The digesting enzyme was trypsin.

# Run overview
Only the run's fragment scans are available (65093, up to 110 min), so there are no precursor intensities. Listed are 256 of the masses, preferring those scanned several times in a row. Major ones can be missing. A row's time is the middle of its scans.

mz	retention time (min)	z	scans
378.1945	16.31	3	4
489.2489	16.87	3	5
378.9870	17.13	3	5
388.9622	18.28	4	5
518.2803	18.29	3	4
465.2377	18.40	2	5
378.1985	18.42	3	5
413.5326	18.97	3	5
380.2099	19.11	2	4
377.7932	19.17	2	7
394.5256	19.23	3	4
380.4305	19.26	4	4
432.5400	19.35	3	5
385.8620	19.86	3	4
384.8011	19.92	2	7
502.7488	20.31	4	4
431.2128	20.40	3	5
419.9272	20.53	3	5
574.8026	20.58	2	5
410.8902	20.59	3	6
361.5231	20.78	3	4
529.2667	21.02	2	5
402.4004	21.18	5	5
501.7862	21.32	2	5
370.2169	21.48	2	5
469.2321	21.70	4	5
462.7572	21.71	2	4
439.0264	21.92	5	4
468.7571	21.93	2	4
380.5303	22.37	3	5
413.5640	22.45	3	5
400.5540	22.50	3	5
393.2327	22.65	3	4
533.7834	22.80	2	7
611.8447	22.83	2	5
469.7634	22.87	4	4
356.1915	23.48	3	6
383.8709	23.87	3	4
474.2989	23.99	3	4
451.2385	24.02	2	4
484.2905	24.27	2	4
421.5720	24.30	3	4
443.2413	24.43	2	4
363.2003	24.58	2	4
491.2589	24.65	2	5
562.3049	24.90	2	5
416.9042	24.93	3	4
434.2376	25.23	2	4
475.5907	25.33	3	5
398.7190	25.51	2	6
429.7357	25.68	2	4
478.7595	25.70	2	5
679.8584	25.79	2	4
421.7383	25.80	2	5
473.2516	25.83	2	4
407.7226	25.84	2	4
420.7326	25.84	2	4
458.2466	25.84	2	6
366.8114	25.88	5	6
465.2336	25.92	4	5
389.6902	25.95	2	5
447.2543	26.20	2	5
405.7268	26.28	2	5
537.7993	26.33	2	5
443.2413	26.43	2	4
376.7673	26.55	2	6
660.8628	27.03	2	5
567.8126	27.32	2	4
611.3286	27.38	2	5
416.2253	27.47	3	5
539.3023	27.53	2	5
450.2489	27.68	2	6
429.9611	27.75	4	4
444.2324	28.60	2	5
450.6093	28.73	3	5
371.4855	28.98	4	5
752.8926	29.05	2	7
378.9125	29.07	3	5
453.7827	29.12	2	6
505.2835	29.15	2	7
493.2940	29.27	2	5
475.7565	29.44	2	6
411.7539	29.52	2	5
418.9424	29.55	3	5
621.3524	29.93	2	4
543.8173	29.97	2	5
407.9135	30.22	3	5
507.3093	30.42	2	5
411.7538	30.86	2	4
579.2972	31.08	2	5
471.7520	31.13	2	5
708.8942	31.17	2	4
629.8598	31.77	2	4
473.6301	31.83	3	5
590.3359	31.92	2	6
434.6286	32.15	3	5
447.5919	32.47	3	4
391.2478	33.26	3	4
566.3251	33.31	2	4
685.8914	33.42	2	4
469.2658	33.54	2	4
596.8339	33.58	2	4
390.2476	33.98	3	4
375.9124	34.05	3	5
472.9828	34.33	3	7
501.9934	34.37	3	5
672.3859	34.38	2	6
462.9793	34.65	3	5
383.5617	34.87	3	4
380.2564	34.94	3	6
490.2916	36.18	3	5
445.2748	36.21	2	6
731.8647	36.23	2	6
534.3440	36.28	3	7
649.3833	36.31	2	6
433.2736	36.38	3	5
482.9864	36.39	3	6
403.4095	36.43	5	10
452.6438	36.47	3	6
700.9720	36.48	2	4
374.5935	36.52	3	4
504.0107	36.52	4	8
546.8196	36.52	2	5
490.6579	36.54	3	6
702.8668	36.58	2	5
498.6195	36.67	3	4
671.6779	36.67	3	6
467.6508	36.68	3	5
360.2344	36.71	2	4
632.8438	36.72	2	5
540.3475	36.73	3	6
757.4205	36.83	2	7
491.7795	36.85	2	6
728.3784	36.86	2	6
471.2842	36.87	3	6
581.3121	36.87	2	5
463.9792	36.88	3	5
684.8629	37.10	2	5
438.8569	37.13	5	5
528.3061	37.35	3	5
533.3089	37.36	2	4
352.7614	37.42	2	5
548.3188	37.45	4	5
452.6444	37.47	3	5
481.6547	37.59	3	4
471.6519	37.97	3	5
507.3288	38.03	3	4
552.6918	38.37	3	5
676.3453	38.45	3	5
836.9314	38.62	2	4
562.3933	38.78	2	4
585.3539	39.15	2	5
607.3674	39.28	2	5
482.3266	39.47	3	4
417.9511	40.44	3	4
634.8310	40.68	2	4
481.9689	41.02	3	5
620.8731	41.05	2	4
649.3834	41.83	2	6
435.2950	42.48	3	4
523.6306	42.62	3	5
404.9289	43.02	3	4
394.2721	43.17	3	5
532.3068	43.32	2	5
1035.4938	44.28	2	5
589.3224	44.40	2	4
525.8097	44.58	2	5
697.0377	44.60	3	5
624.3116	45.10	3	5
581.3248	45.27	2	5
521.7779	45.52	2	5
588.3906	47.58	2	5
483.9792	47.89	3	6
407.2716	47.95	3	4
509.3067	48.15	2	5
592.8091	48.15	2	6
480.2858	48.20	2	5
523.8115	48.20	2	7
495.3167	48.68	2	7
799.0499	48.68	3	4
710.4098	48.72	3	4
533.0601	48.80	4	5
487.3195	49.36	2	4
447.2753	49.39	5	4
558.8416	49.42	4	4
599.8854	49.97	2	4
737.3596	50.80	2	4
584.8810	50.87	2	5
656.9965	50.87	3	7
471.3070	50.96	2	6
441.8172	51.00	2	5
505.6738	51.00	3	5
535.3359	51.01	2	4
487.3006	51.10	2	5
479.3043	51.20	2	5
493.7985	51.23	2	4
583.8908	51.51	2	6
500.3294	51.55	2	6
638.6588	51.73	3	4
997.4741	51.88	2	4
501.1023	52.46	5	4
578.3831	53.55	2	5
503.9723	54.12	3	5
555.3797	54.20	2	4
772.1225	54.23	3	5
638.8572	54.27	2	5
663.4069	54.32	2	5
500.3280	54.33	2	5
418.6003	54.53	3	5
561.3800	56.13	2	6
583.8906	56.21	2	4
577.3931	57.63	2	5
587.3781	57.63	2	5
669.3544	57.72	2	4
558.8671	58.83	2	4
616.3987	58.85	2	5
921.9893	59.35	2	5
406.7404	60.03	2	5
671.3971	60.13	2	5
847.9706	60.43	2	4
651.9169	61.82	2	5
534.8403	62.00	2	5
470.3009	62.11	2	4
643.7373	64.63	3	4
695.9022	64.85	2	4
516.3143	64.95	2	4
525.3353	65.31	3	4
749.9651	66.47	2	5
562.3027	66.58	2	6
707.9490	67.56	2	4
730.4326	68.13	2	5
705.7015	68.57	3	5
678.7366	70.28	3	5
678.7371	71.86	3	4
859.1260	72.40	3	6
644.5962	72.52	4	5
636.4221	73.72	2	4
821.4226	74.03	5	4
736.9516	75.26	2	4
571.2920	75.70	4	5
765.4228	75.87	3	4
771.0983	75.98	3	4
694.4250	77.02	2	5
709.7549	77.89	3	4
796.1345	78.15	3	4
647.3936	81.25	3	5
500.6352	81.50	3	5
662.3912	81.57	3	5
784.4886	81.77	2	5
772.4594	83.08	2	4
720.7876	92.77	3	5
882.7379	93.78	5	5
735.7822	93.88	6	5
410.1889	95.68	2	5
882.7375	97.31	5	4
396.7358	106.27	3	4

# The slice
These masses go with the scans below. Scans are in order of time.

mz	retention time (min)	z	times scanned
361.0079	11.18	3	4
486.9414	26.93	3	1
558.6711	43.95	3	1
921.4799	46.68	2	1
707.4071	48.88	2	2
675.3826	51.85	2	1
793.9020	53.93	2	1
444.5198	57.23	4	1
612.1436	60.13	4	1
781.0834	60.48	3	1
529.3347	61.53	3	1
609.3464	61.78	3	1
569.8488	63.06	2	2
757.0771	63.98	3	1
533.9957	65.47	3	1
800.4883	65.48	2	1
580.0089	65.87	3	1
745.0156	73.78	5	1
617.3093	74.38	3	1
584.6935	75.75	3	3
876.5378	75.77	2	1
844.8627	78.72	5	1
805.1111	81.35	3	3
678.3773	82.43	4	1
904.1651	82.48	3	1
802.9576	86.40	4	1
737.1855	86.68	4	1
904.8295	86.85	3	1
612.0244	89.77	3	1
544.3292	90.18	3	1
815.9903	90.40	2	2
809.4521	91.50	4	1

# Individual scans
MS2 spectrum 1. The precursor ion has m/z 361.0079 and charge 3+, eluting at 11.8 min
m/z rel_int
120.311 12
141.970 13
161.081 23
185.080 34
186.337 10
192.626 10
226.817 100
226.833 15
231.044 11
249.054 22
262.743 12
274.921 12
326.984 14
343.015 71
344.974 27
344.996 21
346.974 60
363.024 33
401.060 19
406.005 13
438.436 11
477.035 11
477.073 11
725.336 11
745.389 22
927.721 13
Top hit: unidentified

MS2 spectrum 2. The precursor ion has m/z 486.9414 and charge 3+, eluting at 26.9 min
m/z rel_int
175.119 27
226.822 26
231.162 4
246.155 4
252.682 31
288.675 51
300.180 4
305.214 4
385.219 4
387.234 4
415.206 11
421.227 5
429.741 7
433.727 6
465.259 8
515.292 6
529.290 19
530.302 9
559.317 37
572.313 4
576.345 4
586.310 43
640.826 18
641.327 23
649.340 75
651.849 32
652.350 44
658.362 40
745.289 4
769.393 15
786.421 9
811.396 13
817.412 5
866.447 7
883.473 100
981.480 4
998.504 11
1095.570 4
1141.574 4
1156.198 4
Top hit: (tmtpro)-RDPQGAQNLR
Reliability: 0.99
Other contenders: none found
Explained peaks:
175.119	y1
231.162	b1 2+
288.675	b2 2+
305.214	intact tag
385.219	y3-NH3
421.227	b5-NH3 2+
429.741	b5 2+
433.727	y8-NH3 2+
465.259	b6 2+
529.290	b7 2+
530.302	y4
559.317	b2-NH3
576.345	b2
586.310	b8 2+
658.362	y6
769.393	y7-NH3
786.421	y7
866.447	y8-NH3
883.473	y8
981.480	y9-NH3
998.504	y9

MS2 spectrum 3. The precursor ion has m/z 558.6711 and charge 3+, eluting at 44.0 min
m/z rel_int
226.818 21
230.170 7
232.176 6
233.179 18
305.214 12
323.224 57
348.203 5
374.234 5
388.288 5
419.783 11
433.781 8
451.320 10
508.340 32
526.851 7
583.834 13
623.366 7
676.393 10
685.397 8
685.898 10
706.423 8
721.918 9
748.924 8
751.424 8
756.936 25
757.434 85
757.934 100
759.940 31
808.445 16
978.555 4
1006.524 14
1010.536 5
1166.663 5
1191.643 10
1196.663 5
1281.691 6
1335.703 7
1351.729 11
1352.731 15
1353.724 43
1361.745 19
Top hit: unassigned

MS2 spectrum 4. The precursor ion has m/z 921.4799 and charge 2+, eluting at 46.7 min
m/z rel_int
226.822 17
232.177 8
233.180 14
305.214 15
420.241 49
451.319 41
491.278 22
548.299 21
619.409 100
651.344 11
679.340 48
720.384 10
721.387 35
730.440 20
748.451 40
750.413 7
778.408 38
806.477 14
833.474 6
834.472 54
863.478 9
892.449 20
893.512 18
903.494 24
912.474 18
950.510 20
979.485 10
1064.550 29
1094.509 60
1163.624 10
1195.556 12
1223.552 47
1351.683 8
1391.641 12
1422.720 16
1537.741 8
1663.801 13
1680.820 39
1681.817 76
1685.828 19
Top hit: (tmtpro)-DAGMVNSDEPAK(tmtpro)
Reliability: 0.99
Other contenders: none found
Explained peaks:
305.214	intact tag
420.241	b1
451.319	y1
491.278	b2
548.299	b3
619.409	y3
651.344	a4
679.340	b4
730.440	y4-H2O
748.451	y4
750.413	a5
778.408	b5
863.478	y5
892.449	b6
912.474	prec-H2O 2+
950.510	y6
979.485	b7
1064.550	y7
1094.509	b8
1163.624	y8
1195.556	a9
1223.552	b9
1351.683	y10
1391.641	b11
1422.720	y11

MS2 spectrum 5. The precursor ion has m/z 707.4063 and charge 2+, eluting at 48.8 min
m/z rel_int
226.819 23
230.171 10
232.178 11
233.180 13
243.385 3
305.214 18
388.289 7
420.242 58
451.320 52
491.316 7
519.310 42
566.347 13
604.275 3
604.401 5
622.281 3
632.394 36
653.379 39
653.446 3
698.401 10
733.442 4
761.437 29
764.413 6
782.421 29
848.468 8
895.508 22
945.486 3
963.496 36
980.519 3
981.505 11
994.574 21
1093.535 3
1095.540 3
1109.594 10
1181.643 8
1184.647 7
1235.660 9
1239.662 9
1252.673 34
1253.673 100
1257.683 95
Top hit: (tmtpro)-DVIESDK(tmtpro)
Reliability: 0.99
Other contenders: none found
Explained peaks:
305.214	intact tag
420.242	b1
451.320	y1
491.316	a2
519.310	b2
566.347	y2
604.401	a3
632.394	b3
653.379	y3
698.401	prec-H2O 2+
733.442	a4
761.437	b4
764.413	y4-H2O
782.421	y4
848.468	b5
895.508	y5
945.486	b6-H2O
963.496	b6
994.574	y6

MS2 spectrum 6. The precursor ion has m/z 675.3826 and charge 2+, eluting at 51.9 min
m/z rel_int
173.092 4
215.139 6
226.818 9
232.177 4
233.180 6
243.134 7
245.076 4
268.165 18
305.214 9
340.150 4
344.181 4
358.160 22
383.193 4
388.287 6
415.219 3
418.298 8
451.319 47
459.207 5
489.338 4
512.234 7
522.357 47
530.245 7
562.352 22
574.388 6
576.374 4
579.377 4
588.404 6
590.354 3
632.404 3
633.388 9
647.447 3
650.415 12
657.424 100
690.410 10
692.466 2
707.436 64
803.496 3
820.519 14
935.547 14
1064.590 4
Top hit: ATLEDLGQAK(tmtpro)
Reliability: 0.99
Other contenders: none found
Explained peaks:
173.092	b2
215.139	int(TL)
243.134	int(LE)
245.076	int(ED)
268.165	b3-H2O
305.214	intact tag
340.150	int(LED-H2O)
344.181	int(TLE)
358.160	int(LED)
415.219	b4
451.319	y1
459.207	int(TLED)
512.234	b5-H2O
522.357	y2
530.245	b5
632.404	y3-H2O
633.388	y3-NH3
650.415	y3
690.410	y4-NH3
707.436	y4
803.496	y5-NH3
820.519	y5
935.547	y6
1064.590	y7

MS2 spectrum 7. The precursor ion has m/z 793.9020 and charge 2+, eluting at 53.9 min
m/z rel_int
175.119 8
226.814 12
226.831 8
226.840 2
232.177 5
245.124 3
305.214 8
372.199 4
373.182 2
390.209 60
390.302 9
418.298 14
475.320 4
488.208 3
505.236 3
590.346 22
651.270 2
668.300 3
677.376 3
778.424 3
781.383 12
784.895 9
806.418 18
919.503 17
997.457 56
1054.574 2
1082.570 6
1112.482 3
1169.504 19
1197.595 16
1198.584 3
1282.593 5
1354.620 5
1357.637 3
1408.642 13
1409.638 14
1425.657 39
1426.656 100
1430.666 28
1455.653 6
Top hit: (tmtpro)-LGDSELYDQSR
Reliability: 0.99
Other contenders: none found
Explained peaks:
175.119	y1
245.124	y2-NH3
305.214	intact tag
372.199	y3-H2O
373.182	y3-NH3
390.209	y3
390.302	a1
418.298	b1
475.320	b2
488.208	y4-NH3
505.236	y4
590.346	b3
651.270	y5-NH3
668.300	y5
677.376	b4
778.424	a5
781.383	y6
784.895	prec-H2O 2+
806.418	b5
919.503	b6
997.457	y8
1054.574	a7
1082.570	b7
1112.482	y9
1169.504	y10
1197.595	b8

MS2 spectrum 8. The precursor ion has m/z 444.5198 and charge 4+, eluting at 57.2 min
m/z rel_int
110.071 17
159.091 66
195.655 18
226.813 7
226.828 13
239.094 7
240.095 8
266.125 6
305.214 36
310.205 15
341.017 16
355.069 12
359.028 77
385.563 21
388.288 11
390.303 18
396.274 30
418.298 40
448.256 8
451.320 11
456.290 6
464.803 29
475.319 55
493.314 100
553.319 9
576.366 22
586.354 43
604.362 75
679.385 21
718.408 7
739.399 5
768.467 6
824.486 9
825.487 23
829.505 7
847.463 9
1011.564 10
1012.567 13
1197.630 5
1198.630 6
Top hit: (tmtpro)-IGEWGHAIRK(tmtpro)
Reliability: 0.99
Other contenders: none found
Explained peaks:
110.071	imm H
159.091	imm W
266.125	int(GHA)
305.214	intact tag
310.205	y5 3+
390.303	a1
396.274	y4 2+
418.298	b1
451.320	y1
456.290	y5-NH3 2+
464.803	y5 2+
475.319	b2
493.314	y6 2+
576.366	a3
586.354	y7 2+
604.362	b3
679.385	y9 2+
847.463	b5

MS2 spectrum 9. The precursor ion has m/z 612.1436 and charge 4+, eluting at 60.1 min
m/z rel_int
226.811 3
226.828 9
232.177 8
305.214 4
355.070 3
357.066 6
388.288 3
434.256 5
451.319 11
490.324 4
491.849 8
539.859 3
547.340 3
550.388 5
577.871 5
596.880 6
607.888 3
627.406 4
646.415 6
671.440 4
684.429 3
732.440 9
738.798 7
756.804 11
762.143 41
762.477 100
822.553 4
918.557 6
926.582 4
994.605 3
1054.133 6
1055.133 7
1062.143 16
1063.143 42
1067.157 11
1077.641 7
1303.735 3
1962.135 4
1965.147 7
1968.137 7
Top hit: (tmtpro)-ELK(tmtpro)VNVGDK(tmtpro)VK(tmtpro)
Reliability: 0.99
Other contenders: none found
Explained peaks:
305.214	intact tag
434.256	b1
451.319	y1
490.324	b3 2+
491.849	y3 2+
539.859	b4 2+
547.340	b2
550.388	y2
577.871	y5 2+
596.880	b5 2+
607.888	prec-NH3 4+
627.406	y6 2+
646.415	b6 2+
671.440	y10 3+
684.429	y7 2+
732.440	b8 2+

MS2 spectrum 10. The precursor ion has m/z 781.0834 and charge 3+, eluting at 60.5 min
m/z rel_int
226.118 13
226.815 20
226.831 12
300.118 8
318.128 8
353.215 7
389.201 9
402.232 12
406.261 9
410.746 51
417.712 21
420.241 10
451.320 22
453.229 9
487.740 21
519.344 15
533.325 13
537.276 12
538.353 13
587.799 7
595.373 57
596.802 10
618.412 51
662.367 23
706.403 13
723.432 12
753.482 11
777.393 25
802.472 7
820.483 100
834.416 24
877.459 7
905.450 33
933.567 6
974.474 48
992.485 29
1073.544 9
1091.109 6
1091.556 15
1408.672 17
Top hit: (tmtpro)-DIEDGASVTTDLPQGSK(tmtpro)
Reliability: 0.99
Other contenders: none found
Explained peaks:
226.118	int(PQ)
300.118	int(TTD-H2O)
318.128	int(TTD)
353.215	y4-H2O 2+
389.201	int(SVTT)
402.232	y5-NH3 2+
410.746	y5 2+
420.241	b1
451.320	y1
533.325	b2
538.353	y2
595.373	y3
662.367	b3
706.403	y4-NH3
723.432	y4
777.393	b4
802.472	y5-H2O
820.483	y5
834.416	b5
877.459	a6
905.450	b6
933.567	y6
974.474	b7-H2O
992.485	b7
1073.544	b8-H2O
1091.556	b8
1408.672	b11

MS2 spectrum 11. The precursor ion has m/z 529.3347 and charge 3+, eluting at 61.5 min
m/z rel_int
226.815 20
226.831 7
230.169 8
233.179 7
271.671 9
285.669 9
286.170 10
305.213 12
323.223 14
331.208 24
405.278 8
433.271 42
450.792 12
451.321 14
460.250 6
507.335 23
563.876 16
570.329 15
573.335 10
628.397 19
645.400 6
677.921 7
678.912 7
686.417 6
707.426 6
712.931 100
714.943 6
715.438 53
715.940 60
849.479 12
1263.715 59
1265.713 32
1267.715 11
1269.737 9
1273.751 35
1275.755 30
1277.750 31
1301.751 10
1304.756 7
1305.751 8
Top hit: (tmtpro)-K(tmtpro)YLIEVGR
Reliability: 0.99
Other contenders: none found
Explained peaks:
305.213	intact tag
331.208	y3
450.792	b2 2+
460.250	y4
507.335	b3 2+
563.876	b4 2+
573.335	y5
628.397	b5 2+
686.417	y6
849.479	y7

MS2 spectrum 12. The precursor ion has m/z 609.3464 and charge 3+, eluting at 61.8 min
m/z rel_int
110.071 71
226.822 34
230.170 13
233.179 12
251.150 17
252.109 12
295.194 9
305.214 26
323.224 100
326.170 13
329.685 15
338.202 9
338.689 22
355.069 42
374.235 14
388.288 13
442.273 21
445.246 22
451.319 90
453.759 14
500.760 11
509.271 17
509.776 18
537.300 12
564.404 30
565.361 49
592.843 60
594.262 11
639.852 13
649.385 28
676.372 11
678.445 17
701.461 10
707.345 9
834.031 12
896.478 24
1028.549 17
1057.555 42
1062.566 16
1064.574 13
Top hit: (tmtpro)-HFSVNQMINK(tmtpro)
Reliability: 0.99
Other contenders: none found
Explained peaks:
110.071	imm H
305.214	intact tag
329.685	b3-H2O 2+
338.689	b3 2+
442.273	b1
445.246	b5 2+
451.319	y1
500.760	b6-NH3 2+
509.271	b6 2+
509.776	b6 2+ M+1
565.361	y2
676.372	b3
678.445	y3

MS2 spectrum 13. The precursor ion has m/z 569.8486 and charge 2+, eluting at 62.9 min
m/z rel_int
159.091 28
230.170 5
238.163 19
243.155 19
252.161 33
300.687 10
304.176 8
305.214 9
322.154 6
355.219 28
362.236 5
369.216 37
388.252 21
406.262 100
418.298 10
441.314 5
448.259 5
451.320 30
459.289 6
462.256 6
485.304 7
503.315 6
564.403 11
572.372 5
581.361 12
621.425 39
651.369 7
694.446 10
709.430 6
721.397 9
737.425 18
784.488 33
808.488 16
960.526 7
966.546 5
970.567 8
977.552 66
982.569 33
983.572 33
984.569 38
Top hit: (tmtpro)-IYLNVGR
Reliability: 0.90
Other contenders: none found
Explained peaks:
305.214	intact tag
418.298	b1
581.361	b2
694.446	b3
721.397	y6
808.488	b4
Apparently also in the isolation window: (tmtpro)-TPPHWYGLK(tmtpro) (3+, m/z 569.67): y1 451.320, b2 503.315, y2 564.403, y3 621.425, b4 737.425, y4 784.488, y5 970.567

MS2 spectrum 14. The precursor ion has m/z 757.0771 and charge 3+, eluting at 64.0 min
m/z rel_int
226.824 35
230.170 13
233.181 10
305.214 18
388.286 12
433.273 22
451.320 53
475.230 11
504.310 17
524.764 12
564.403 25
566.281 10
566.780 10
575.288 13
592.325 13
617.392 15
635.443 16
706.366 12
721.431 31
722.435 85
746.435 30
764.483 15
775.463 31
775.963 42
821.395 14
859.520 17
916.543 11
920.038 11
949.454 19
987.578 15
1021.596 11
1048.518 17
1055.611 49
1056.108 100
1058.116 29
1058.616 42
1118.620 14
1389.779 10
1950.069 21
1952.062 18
Top hit: (tmtpro)-DATNDQVTVDAAEAIK(tmtpro)
Reliability: 0.99
Other contenders: none found
Explained peaks:
305.214	intact tag
451.320	y1
564.403	y2
592.325	b3
635.443	y3
706.366	b4
764.483	y4
821.395	b5
949.454	b6
1048.518	b7

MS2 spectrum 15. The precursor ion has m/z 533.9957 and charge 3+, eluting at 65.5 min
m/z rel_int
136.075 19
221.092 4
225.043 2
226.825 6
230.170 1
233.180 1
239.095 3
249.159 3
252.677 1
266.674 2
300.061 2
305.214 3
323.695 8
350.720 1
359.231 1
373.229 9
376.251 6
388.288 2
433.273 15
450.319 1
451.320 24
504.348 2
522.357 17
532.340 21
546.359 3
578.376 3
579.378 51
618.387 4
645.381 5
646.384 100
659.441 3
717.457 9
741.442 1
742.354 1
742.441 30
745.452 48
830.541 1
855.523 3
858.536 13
Top hit: (tmtpro)-AGVNVLYGAK(tmtpro)
Reliability: 0.99
Other contenders: none found
Explained peaks:
136.075	imm Y
221.092	int(YG)
305.214	intact tag
376.251	b1
433.273	b2
451.320	y1
504.348	a3
522.357	y2
532.340	b3
579.378	y3
618.387	a4
646.384	b4
717.457	a5
742.441	y4
745.452	b5
830.541	a6
855.523	y5
858.536	b6

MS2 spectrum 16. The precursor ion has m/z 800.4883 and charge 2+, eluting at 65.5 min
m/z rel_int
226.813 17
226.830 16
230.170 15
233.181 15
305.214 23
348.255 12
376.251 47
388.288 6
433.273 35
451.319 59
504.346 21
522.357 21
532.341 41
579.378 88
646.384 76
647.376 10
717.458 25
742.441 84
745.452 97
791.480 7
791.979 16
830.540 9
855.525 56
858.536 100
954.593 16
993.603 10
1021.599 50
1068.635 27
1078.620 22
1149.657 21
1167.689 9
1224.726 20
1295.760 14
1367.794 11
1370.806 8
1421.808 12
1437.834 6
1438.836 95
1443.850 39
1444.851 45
Same neutral mass as scan 15, at another charge and at about the same time. Shared peaks include scan 15's b4, b5, b6, y1, y2, y3, y4 and y5.
Top hit: (tmtpro)-AGVNVLYGAK(tmtpro)
Reliability: 0.99
Other contenders: none found
Explained peaks:
305.214	intact tag
348.255	a1
376.251	b1
433.273	b2
451.319	y1
504.346	a3
522.357	y2
532.341	b3
579.378	y3
646.384	b4
717.458	a5
742.441	y4
745.452	b5
791.480	prec-H2O 2+
791.979	prec-NH3 2+
830.540	a6
855.525	y5
858.536	b6
954.593	y6
993.603	a7
1021.599	b7
1068.635	y7
1078.620	b8
1149.657	b9
1224.726	y9

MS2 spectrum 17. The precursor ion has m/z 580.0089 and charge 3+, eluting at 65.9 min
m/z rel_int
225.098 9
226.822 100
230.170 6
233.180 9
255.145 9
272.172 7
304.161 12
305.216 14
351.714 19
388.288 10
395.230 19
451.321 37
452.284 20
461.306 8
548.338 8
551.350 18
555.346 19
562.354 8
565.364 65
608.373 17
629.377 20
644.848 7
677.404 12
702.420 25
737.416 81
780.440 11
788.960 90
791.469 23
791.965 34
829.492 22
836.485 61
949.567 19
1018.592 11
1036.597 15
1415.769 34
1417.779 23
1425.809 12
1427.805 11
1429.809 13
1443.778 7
Top hit: (tmtpro)-FVGEVLSHNK(tmtpro)
Reliability: 0.99
Other contenders: none found
Explained peaks:
225.098	int(SH)
305.216	intact tag
351.714	y3 2+
395.230	y4 2+
451.321	y1
452.284	b1
548.338	y2-NH3
551.350	b2
565.364	y2
608.373	b3
702.420	y3
737.416	b4
836.485	b5
949.567	b6
1018.592	b7-H2O
1036.597	b7

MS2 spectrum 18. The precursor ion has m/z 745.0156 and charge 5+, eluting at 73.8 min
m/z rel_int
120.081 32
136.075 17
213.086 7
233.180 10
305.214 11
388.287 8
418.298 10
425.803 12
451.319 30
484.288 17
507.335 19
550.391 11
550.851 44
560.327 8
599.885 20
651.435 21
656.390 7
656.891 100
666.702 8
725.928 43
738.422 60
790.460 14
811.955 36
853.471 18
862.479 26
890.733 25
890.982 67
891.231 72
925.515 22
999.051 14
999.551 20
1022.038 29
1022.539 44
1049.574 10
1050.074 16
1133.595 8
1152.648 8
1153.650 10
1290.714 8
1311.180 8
Top hit: (tmtpro)-IK(tmtpro)YSPDYFTFGDVQHDK(tmtpro)DTVK(tmtpro) isolated at M+1
Reliability: 0.99
Other contenders: none found
Explained peaks:
120.081	imm F
136.075	imm Y
213.086	int(PD)
305.214	intact tag
418.298	b1
425.803	b2 2+
451.319	y1
484.288	y7 3+
507.335	b3 2+
550.391	y2
550.851	b4 2+
599.885	y5 2+
651.435	y3
656.891	b6 2+
725.928	y7 2+
738.422	b7 2+
811.955	b8 2+
853.471	b9-H2O 2+
862.479	b9 2+
925.515	y11 2+
999.051	y12 2+
999.551	y12 2+ M+1
1022.038	b12 2+
1022.539	b12 2+ M+1
1049.574	y13 2+
1050.074	y13 2+ M+1

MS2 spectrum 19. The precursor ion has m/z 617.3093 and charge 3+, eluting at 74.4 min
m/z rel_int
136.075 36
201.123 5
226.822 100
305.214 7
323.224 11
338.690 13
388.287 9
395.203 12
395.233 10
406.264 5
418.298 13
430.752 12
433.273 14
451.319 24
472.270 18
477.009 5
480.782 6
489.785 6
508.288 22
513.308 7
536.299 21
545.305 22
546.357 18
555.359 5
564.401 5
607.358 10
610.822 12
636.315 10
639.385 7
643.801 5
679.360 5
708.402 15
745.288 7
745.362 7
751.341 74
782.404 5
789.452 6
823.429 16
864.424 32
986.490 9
Top hit: (tmtpro)-TDDDLYDTVIGYR
Reliability: 0.99
Other contenders: none found
Explained peaks:
136.075	imm Y
305.214	intact tag
395.203	y3
406.264	b1
508.288	y4
607.358	y5
636.315	b3
708.402	y6
751.341	b4
823.429	y7
864.424	b5
986.490	y8

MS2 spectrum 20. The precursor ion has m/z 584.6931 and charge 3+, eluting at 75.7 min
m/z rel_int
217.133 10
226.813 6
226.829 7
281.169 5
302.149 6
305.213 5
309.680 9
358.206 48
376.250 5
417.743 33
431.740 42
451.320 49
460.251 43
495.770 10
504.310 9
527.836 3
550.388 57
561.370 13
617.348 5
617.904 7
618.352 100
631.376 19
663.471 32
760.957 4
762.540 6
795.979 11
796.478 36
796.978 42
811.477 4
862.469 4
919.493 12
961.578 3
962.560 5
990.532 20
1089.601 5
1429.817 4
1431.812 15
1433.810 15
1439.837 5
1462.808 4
Top hit: (tmtpro)-AGAGGPFGAVIVK(tmtpro)
Reliability: 0.99
Other contenders: none found
Explained peaks:
302.149	int(GPF)
305.213	intact tag
376.250	b1
451.320	y1
504.310	b3
550.388	y2
618.352	b5
663.471	y3
762.540	y4
862.469	b7
919.493	b8
990.532	b9
1089.601	b10

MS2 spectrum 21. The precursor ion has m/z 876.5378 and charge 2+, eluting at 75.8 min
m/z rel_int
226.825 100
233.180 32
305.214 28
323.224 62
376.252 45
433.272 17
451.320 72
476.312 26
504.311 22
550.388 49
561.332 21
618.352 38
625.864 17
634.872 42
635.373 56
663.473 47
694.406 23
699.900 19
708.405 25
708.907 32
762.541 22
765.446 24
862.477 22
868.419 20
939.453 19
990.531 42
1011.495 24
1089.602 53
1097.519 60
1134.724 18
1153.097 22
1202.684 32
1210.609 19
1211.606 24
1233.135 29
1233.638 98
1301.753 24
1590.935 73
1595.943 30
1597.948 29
The same neutral mass as scan 20, in a different charge state and at about the same time. The peaks in common include scan 20's b5, b7, b9, b10, y1, y2, y3 and y4.
Top hit: (tmtpro)-AGAGGPFGAVIVK(tmtpro)
Reliability: 0.99
Other contenders: none found
Explained peaks:
305.214	intact tag
376.252	b1
433.272	b2
451.320	y1
476.312	a3
504.311	b3
550.388	y2
561.332	b4
618.352	b5
663.473	y3
762.541	y4
862.477	b7
990.531	b9
1089.602	b10
1134.724	y8
1202.684	b11
1301.753	b12

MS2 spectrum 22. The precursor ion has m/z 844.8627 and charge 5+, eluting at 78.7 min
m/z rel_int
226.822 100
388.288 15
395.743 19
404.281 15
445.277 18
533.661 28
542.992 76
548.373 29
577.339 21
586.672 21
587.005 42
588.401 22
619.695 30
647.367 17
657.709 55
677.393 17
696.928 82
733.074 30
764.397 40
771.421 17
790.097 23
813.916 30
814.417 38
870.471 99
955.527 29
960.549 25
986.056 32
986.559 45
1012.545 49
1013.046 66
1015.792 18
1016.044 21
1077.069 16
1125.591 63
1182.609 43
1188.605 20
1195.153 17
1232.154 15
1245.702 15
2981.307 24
Top hit: (tmtpro)-VLAWADK(tmtpro)PHMVNPENGIIVTANSRPEGIAENIR
Reliability: 0.90
Other contenders: none found
Explained peaks:
404.281	b1
542.992	b9 3+
586.672	b10 3+
587.005	b10 3+ M+1
588.401	b3
619.695	b11 3+
657.709	b12 3+
696.928	b7 2+
733.074	b14 3+
764.397	y14 2+
790.097	b16 3+
870.471	y16 2+
955.527	y18 2+
960.549	b6
986.056	b12 2+
986.559	b12 2+ M+1
1012.545	y19 2+
1013.046	y19 2+ M+1
1077.069	y20 2+
1125.591	y21 2+
1182.609	y22 2+
1232.154	y23 2+

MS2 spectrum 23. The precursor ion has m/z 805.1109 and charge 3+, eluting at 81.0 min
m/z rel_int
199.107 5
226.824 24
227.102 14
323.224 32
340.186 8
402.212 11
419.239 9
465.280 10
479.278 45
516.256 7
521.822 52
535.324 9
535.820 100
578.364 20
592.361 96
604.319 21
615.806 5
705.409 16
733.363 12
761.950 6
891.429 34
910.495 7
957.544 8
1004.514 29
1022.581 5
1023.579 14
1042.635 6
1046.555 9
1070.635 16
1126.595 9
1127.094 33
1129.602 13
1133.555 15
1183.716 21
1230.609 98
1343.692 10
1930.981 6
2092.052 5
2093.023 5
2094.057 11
Top hit: unassigned

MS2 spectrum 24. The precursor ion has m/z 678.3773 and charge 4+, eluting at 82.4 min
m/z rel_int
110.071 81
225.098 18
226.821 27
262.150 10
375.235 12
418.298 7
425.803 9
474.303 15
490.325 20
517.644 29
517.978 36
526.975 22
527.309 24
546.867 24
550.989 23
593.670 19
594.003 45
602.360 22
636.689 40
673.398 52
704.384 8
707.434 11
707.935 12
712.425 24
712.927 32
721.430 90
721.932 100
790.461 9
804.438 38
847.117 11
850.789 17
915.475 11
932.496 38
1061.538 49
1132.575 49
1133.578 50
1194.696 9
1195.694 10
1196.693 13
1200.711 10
Top hit: (tmtpro)-LK(tmtpro)ELFDSHAEQMAQVISR
Reliability: 0.99
Other contenders: none found
Explained peaks:
110.071	imm H
225.098	int(SH)
262.150	y2
375.235	y3
418.298	b1
425.803	b2 2+
474.303	y4
490.325	b3 2+
526.975	b8 3+
527.309	b8 3+ M+1
546.867	b4 2+
593.670	b10 3+
602.360	y5
673.398	y6
712.425	b7-H2O 2+
712.927	b7-H2O 2+ M+1
721.430	b7 2+
721.932	b7 2+ M+1
804.438	y7
915.475	y8-NH3
932.496	y8
1061.538	y9
1132.575	y10
1133.578	y10 M+1

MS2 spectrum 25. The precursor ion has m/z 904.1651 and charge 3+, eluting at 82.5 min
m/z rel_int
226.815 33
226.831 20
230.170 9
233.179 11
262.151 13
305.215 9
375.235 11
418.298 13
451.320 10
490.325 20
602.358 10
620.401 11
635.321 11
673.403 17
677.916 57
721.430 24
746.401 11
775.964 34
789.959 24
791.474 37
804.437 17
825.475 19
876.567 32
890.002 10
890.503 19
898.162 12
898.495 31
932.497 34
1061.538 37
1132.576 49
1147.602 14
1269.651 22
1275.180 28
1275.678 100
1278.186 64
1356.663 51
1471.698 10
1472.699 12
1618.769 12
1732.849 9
The same neutral mass as scan 24, in a different charge state and at about the same time. The peaks in common include that scan's y2, y3, y5, y6, y7, y8, y9 and y10.
Top hit: (tmtpro)-LK(tmtpro)ELFDSHAEQMAQVISR
Reliability: 0.99
Other contenders: none found
Explained peaks:
262.151	y2
305.215	intact tag
375.235	y3
418.298	b1
490.325	b3 2+
602.358	y5
620.401	b5 2+
635.321	y11 2+
673.403	y6
677.916	b6 2+
721.430	b7 2+
789.959	b8 2+
804.437	y7
825.475	b9 2+
890.002	b10 2+
890.503	b10 2+ M+1
898.162	prec-H2O 3+
898.495	prec-NH3 3+
932.497	y8
1061.538	y9
1132.576	y10
1356.663	y12
1471.698	y13
1472.699	y13 M+1
1618.769	y14

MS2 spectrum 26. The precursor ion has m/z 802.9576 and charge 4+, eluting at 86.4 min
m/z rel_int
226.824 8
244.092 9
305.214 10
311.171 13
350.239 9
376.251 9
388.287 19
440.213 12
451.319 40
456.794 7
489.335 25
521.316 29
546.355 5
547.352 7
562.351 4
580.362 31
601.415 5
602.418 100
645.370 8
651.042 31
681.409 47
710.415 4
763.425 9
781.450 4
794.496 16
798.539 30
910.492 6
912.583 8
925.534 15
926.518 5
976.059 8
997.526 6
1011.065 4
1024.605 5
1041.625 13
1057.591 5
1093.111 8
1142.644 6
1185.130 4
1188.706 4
Top hit: (tmtpro)-AILPVNEFSENK(tmtpro)YAVMLTEK(tmtpro)
Reliability: 0.99
Other contenders: none found
Explained peaks:
244.092	int(NE)
305.214	intact tag
311.171	int(PVN)
376.251	b1
440.213	int(PVNE)
451.319	y1
489.335	b2
547.352	int(NK(tmtpro))
562.351	y2-H2O
580.362	y2
602.418	b3
645.370	y11 3+
681.409	y3
710.415	int(NK(tmtpro)Y)
763.425	int(SENK(tmtpro))
781.450	int(NK(tmtpro)YA)
794.496	y4
798.539	b5
912.583	b6
925.534	y5
976.059	b12 2+
1011.065	y12 2+
1024.605	y6
1041.625	b7
1057.591	b13 2+
1093.111	b14 2+
1142.644	b15 2+

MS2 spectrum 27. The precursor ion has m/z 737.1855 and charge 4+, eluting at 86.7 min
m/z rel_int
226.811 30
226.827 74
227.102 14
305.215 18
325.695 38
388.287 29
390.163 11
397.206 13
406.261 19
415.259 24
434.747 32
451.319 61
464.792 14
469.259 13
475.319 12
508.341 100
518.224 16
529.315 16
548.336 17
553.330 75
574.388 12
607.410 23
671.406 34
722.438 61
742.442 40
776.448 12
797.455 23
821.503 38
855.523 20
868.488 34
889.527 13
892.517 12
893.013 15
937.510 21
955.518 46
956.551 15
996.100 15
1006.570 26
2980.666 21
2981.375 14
Top hit: (tmtpro)-TFPFASPALDK(tmtpro)VEIVN(deam)VGK(tmtpro)
Reliability: 0.75
Other contenders: (tmtpro)-TFPFASPALDK(tmtpro)VELVN(deam)VGK(tmtpro) - 0.25
Leucine and isoleucine cannot be told apart here.
Explained peaks (top candidate):
305.215	intact tag
397.206	int(PALD)
406.261	b1
451.319	y1
508.341	y2
548.336	int(DK(tmtpro))
553.330	b2
607.410	y3
722.438	y4
776.448	int(DK(tmtpro)VE)
797.455	b4
821.503	y5
855.523	y10 2+
868.488	b5
892.517	b11 2+
893.013	b11 2+ M+1
937.510	b6-H2O
955.518	b6
996.100	y13 2+
1006.570	b13 2+

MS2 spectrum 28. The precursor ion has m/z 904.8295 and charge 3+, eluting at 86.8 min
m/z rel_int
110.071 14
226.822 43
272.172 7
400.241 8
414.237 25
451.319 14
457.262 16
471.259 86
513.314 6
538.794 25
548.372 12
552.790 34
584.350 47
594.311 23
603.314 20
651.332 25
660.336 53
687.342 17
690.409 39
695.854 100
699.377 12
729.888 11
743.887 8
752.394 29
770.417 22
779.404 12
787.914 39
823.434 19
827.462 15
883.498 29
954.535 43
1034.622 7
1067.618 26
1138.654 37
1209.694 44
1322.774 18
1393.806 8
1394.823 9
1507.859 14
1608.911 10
Top hit: (tmtpro)-LSGQHNYTNALAALALADAAGLPR
Reliability: 0.99
Other contenders: none found
Explained peaks:
110.071	imm H
272.172	y2
414.237	b5 2+
471.259	b6 2+
513.314	y5
552.790	b7 2+
584.350	y6
594.311	b8-H2O 2+
603.314	b8 2+
651.332	b9-H2O 2+
660.336	b9 2+
687.342	b10-NH3 2+
690.409	b4
695.854	b10 2+
699.377	y7
743.887	b11-NH3 2+
752.394	b11 2+
770.417	y8
779.404	b12-NH3 2+
787.914	b12 2+
823.434	b13 2+
827.462	b5
883.498	y9
954.535	y10
1067.618	y11
1138.654	y12
1209.694	y13
1322.774	y14
1393.806	y15
1507.859	y16
1608.911	y17

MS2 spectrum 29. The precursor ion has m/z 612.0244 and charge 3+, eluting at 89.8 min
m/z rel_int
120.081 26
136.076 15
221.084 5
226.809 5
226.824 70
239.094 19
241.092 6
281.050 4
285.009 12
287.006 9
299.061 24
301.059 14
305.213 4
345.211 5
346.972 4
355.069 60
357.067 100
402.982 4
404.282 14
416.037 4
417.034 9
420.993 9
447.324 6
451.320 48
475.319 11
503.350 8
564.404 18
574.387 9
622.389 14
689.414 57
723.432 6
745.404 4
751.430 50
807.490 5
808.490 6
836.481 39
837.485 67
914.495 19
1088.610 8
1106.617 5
Top hit: (tmtpro)-GLFEYLDQIK(tmtpro)
Reliability: 0.95
Other contenders: none found
Explained peaks:
120.081	imm F
136.076	imm Y
305.213	intact tag
447.324	a2
451.320	y1
475.319	b2
564.404	y2
622.389	b3
723.432	a4
751.430	b4
807.490	y4
914.495	b5

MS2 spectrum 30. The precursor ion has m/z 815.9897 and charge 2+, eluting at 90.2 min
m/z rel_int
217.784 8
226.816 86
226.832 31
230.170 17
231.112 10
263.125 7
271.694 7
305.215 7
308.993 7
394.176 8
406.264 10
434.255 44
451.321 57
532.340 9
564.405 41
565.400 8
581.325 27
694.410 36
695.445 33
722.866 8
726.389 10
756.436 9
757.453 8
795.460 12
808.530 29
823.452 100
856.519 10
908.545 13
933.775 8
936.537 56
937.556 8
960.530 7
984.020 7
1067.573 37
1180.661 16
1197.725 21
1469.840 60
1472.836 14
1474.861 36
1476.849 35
Top hit: (tmtpro)-EFLEIMLK(tmtpro)
Reliability: 0.99
Other contenders: none found
Explained peaks:
305.215	intact tag
406.264	a1
434.255	b1
451.321	y1
564.405	y2
581.325	b2
694.410	b3
695.445	y3
795.460	a4
808.530	y4
823.452	b4
908.545	a5
936.537	b5
1067.573	b6
1180.661	b7
1197.725	y7

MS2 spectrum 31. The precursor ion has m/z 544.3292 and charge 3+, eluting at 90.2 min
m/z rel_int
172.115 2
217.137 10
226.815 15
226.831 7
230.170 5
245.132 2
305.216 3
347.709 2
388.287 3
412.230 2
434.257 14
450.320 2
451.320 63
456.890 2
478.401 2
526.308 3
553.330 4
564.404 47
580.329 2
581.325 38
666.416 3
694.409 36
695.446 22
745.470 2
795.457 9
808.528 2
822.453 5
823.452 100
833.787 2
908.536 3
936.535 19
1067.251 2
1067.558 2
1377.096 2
Same neutral mass as scan 30, in a different charge state and at about the same time. Shared peaks include that scan's b2, b3, b4, b5, y1, y2, y3 and y4.
Top hit: (tmtpro)-EFLEIMLK(tmtpro)
Reliability: 0.99
Other contenders: none found
Explained peaks:
217.137	int(IM-CO)
245.132	int(IM)
305.216	intact tag
434.257	b1
451.320	y1
553.330	a2
564.404	y2
581.325	b2
666.416	a3
694.409	b3
695.446	y3
795.457	a4
808.528	y4
823.452	b4
908.536	a5
936.535	b5

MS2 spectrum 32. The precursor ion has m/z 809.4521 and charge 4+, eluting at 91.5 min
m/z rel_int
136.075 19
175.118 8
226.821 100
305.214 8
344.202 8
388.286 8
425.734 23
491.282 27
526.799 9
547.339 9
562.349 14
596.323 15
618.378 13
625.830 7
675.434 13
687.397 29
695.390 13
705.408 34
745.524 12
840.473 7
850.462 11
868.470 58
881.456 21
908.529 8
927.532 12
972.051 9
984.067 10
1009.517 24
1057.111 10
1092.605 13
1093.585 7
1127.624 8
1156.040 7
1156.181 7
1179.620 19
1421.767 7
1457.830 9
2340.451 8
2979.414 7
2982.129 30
Top hit: (tmtpro)-EIASYLASELK(tmtpro)ELGIQADVANVHR
Reliability: 0.99
Other contenders: none found
Explained peaks:
136.075	imm Y
175.118	y1
305.214	intact tag
547.339	b2
562.349	int(K(tmtpro)E)
596.323	y5
618.378	b3
675.434	int(ELK(tmtpro))
687.397	b4-H2O
695.390	y6
705.408	b4
840.473	a5
850.462	b5-H2O
868.470	b5
881.456	y8
927.532	y14 2+
972.051	b12 2+
984.067	y15 2+
1009.517	y9
1057.111	b14 2+
1127.624	y18 2+
1179.620	y11

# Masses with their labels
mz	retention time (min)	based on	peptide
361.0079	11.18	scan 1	not assigned
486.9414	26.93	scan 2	(tmtpro)-RDPQGAQNLR
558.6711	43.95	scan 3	not assigned
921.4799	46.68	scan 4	(tmtpro)-DAGMVNSDEPAK(tmtpro)
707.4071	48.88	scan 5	(tmtpro)-DVIESDK(tmtpro)
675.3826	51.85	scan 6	ATLEDLGQAK(tmtpro)
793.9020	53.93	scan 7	(tmtpro)-LGDSELYDQSR
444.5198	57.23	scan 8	(tmtpro)-IGEWGHAIRK(tmtpro)
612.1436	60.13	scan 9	(tmtpro)-ELK(tmtpro)VNVGDK(tmtpro)VK(tmtpro)
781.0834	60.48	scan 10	(tmtpro)-DIEDGASVTTDLPQGSK(tmtpro)
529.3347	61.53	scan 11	(tmtpro)-K(tmtpro)YLIEVGR
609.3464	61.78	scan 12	(tmtpro)-HFSVNQMINK(tmtpro)
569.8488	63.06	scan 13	(tmtpro)-IYLNVGR
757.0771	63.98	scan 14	(tmtpro)-DATNDQVTVDAAEAIK(tmtpro)
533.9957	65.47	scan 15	(tmtpro)-AGVNVLYGAK(tmtpro)
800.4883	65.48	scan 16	(tmtpro)-AGVNVLYGAK(tmtpro)
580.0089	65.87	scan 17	(tmtpro)-FVGEVLSHNK(tmtpro)
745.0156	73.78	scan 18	(tmtpro)-IK(tmtpro)YSPDYFTFGDVQHDK(tmtpro)DTVK(tmtpro) isolated at M+1
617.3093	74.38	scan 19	(tmtpro)-TDDDLYDTVIGYR
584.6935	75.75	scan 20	(tmtpro)-AGAGGPFGAVIVK(tmtpro)
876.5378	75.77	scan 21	(tmtpro)-AGAGGPFGAVIVK(tmtpro)
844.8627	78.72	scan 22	(tmtpro)-VLAWADK(tmtpro)PHMVNPENGIIVTANSRPEGIAENIR
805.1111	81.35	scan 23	not assigned
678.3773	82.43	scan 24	(tmtpro)-LK(tmtpro)ELFDSHAEQMAQVISR
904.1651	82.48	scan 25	(tmtpro)-LK(tmtpro)ELFDSHAEQMAQVISR
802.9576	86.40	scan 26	(tmtpro)-AILPVNEFSENK(tmtpro)YAVMLTEK(tmtpro)
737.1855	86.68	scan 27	(tmtpro)-TFPFASPALDK(tmtpro)VEIVN(deam)VGK(tmtpro) (I or L uncertain)
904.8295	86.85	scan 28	(tmtpro)-LSGQHNYTNALAALALADAAGLPR
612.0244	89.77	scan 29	(tmtpro)-GLFEYLDQIK(tmtpro)
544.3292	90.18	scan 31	(tmtpro)-EFLEIMLK(tmtpro)
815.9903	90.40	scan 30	(tmtpro)-EFLEIMLK(tmtpro)
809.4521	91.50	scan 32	(tmtpro)-EIASYLASELK(tmtpro)ELGIQADVANVHR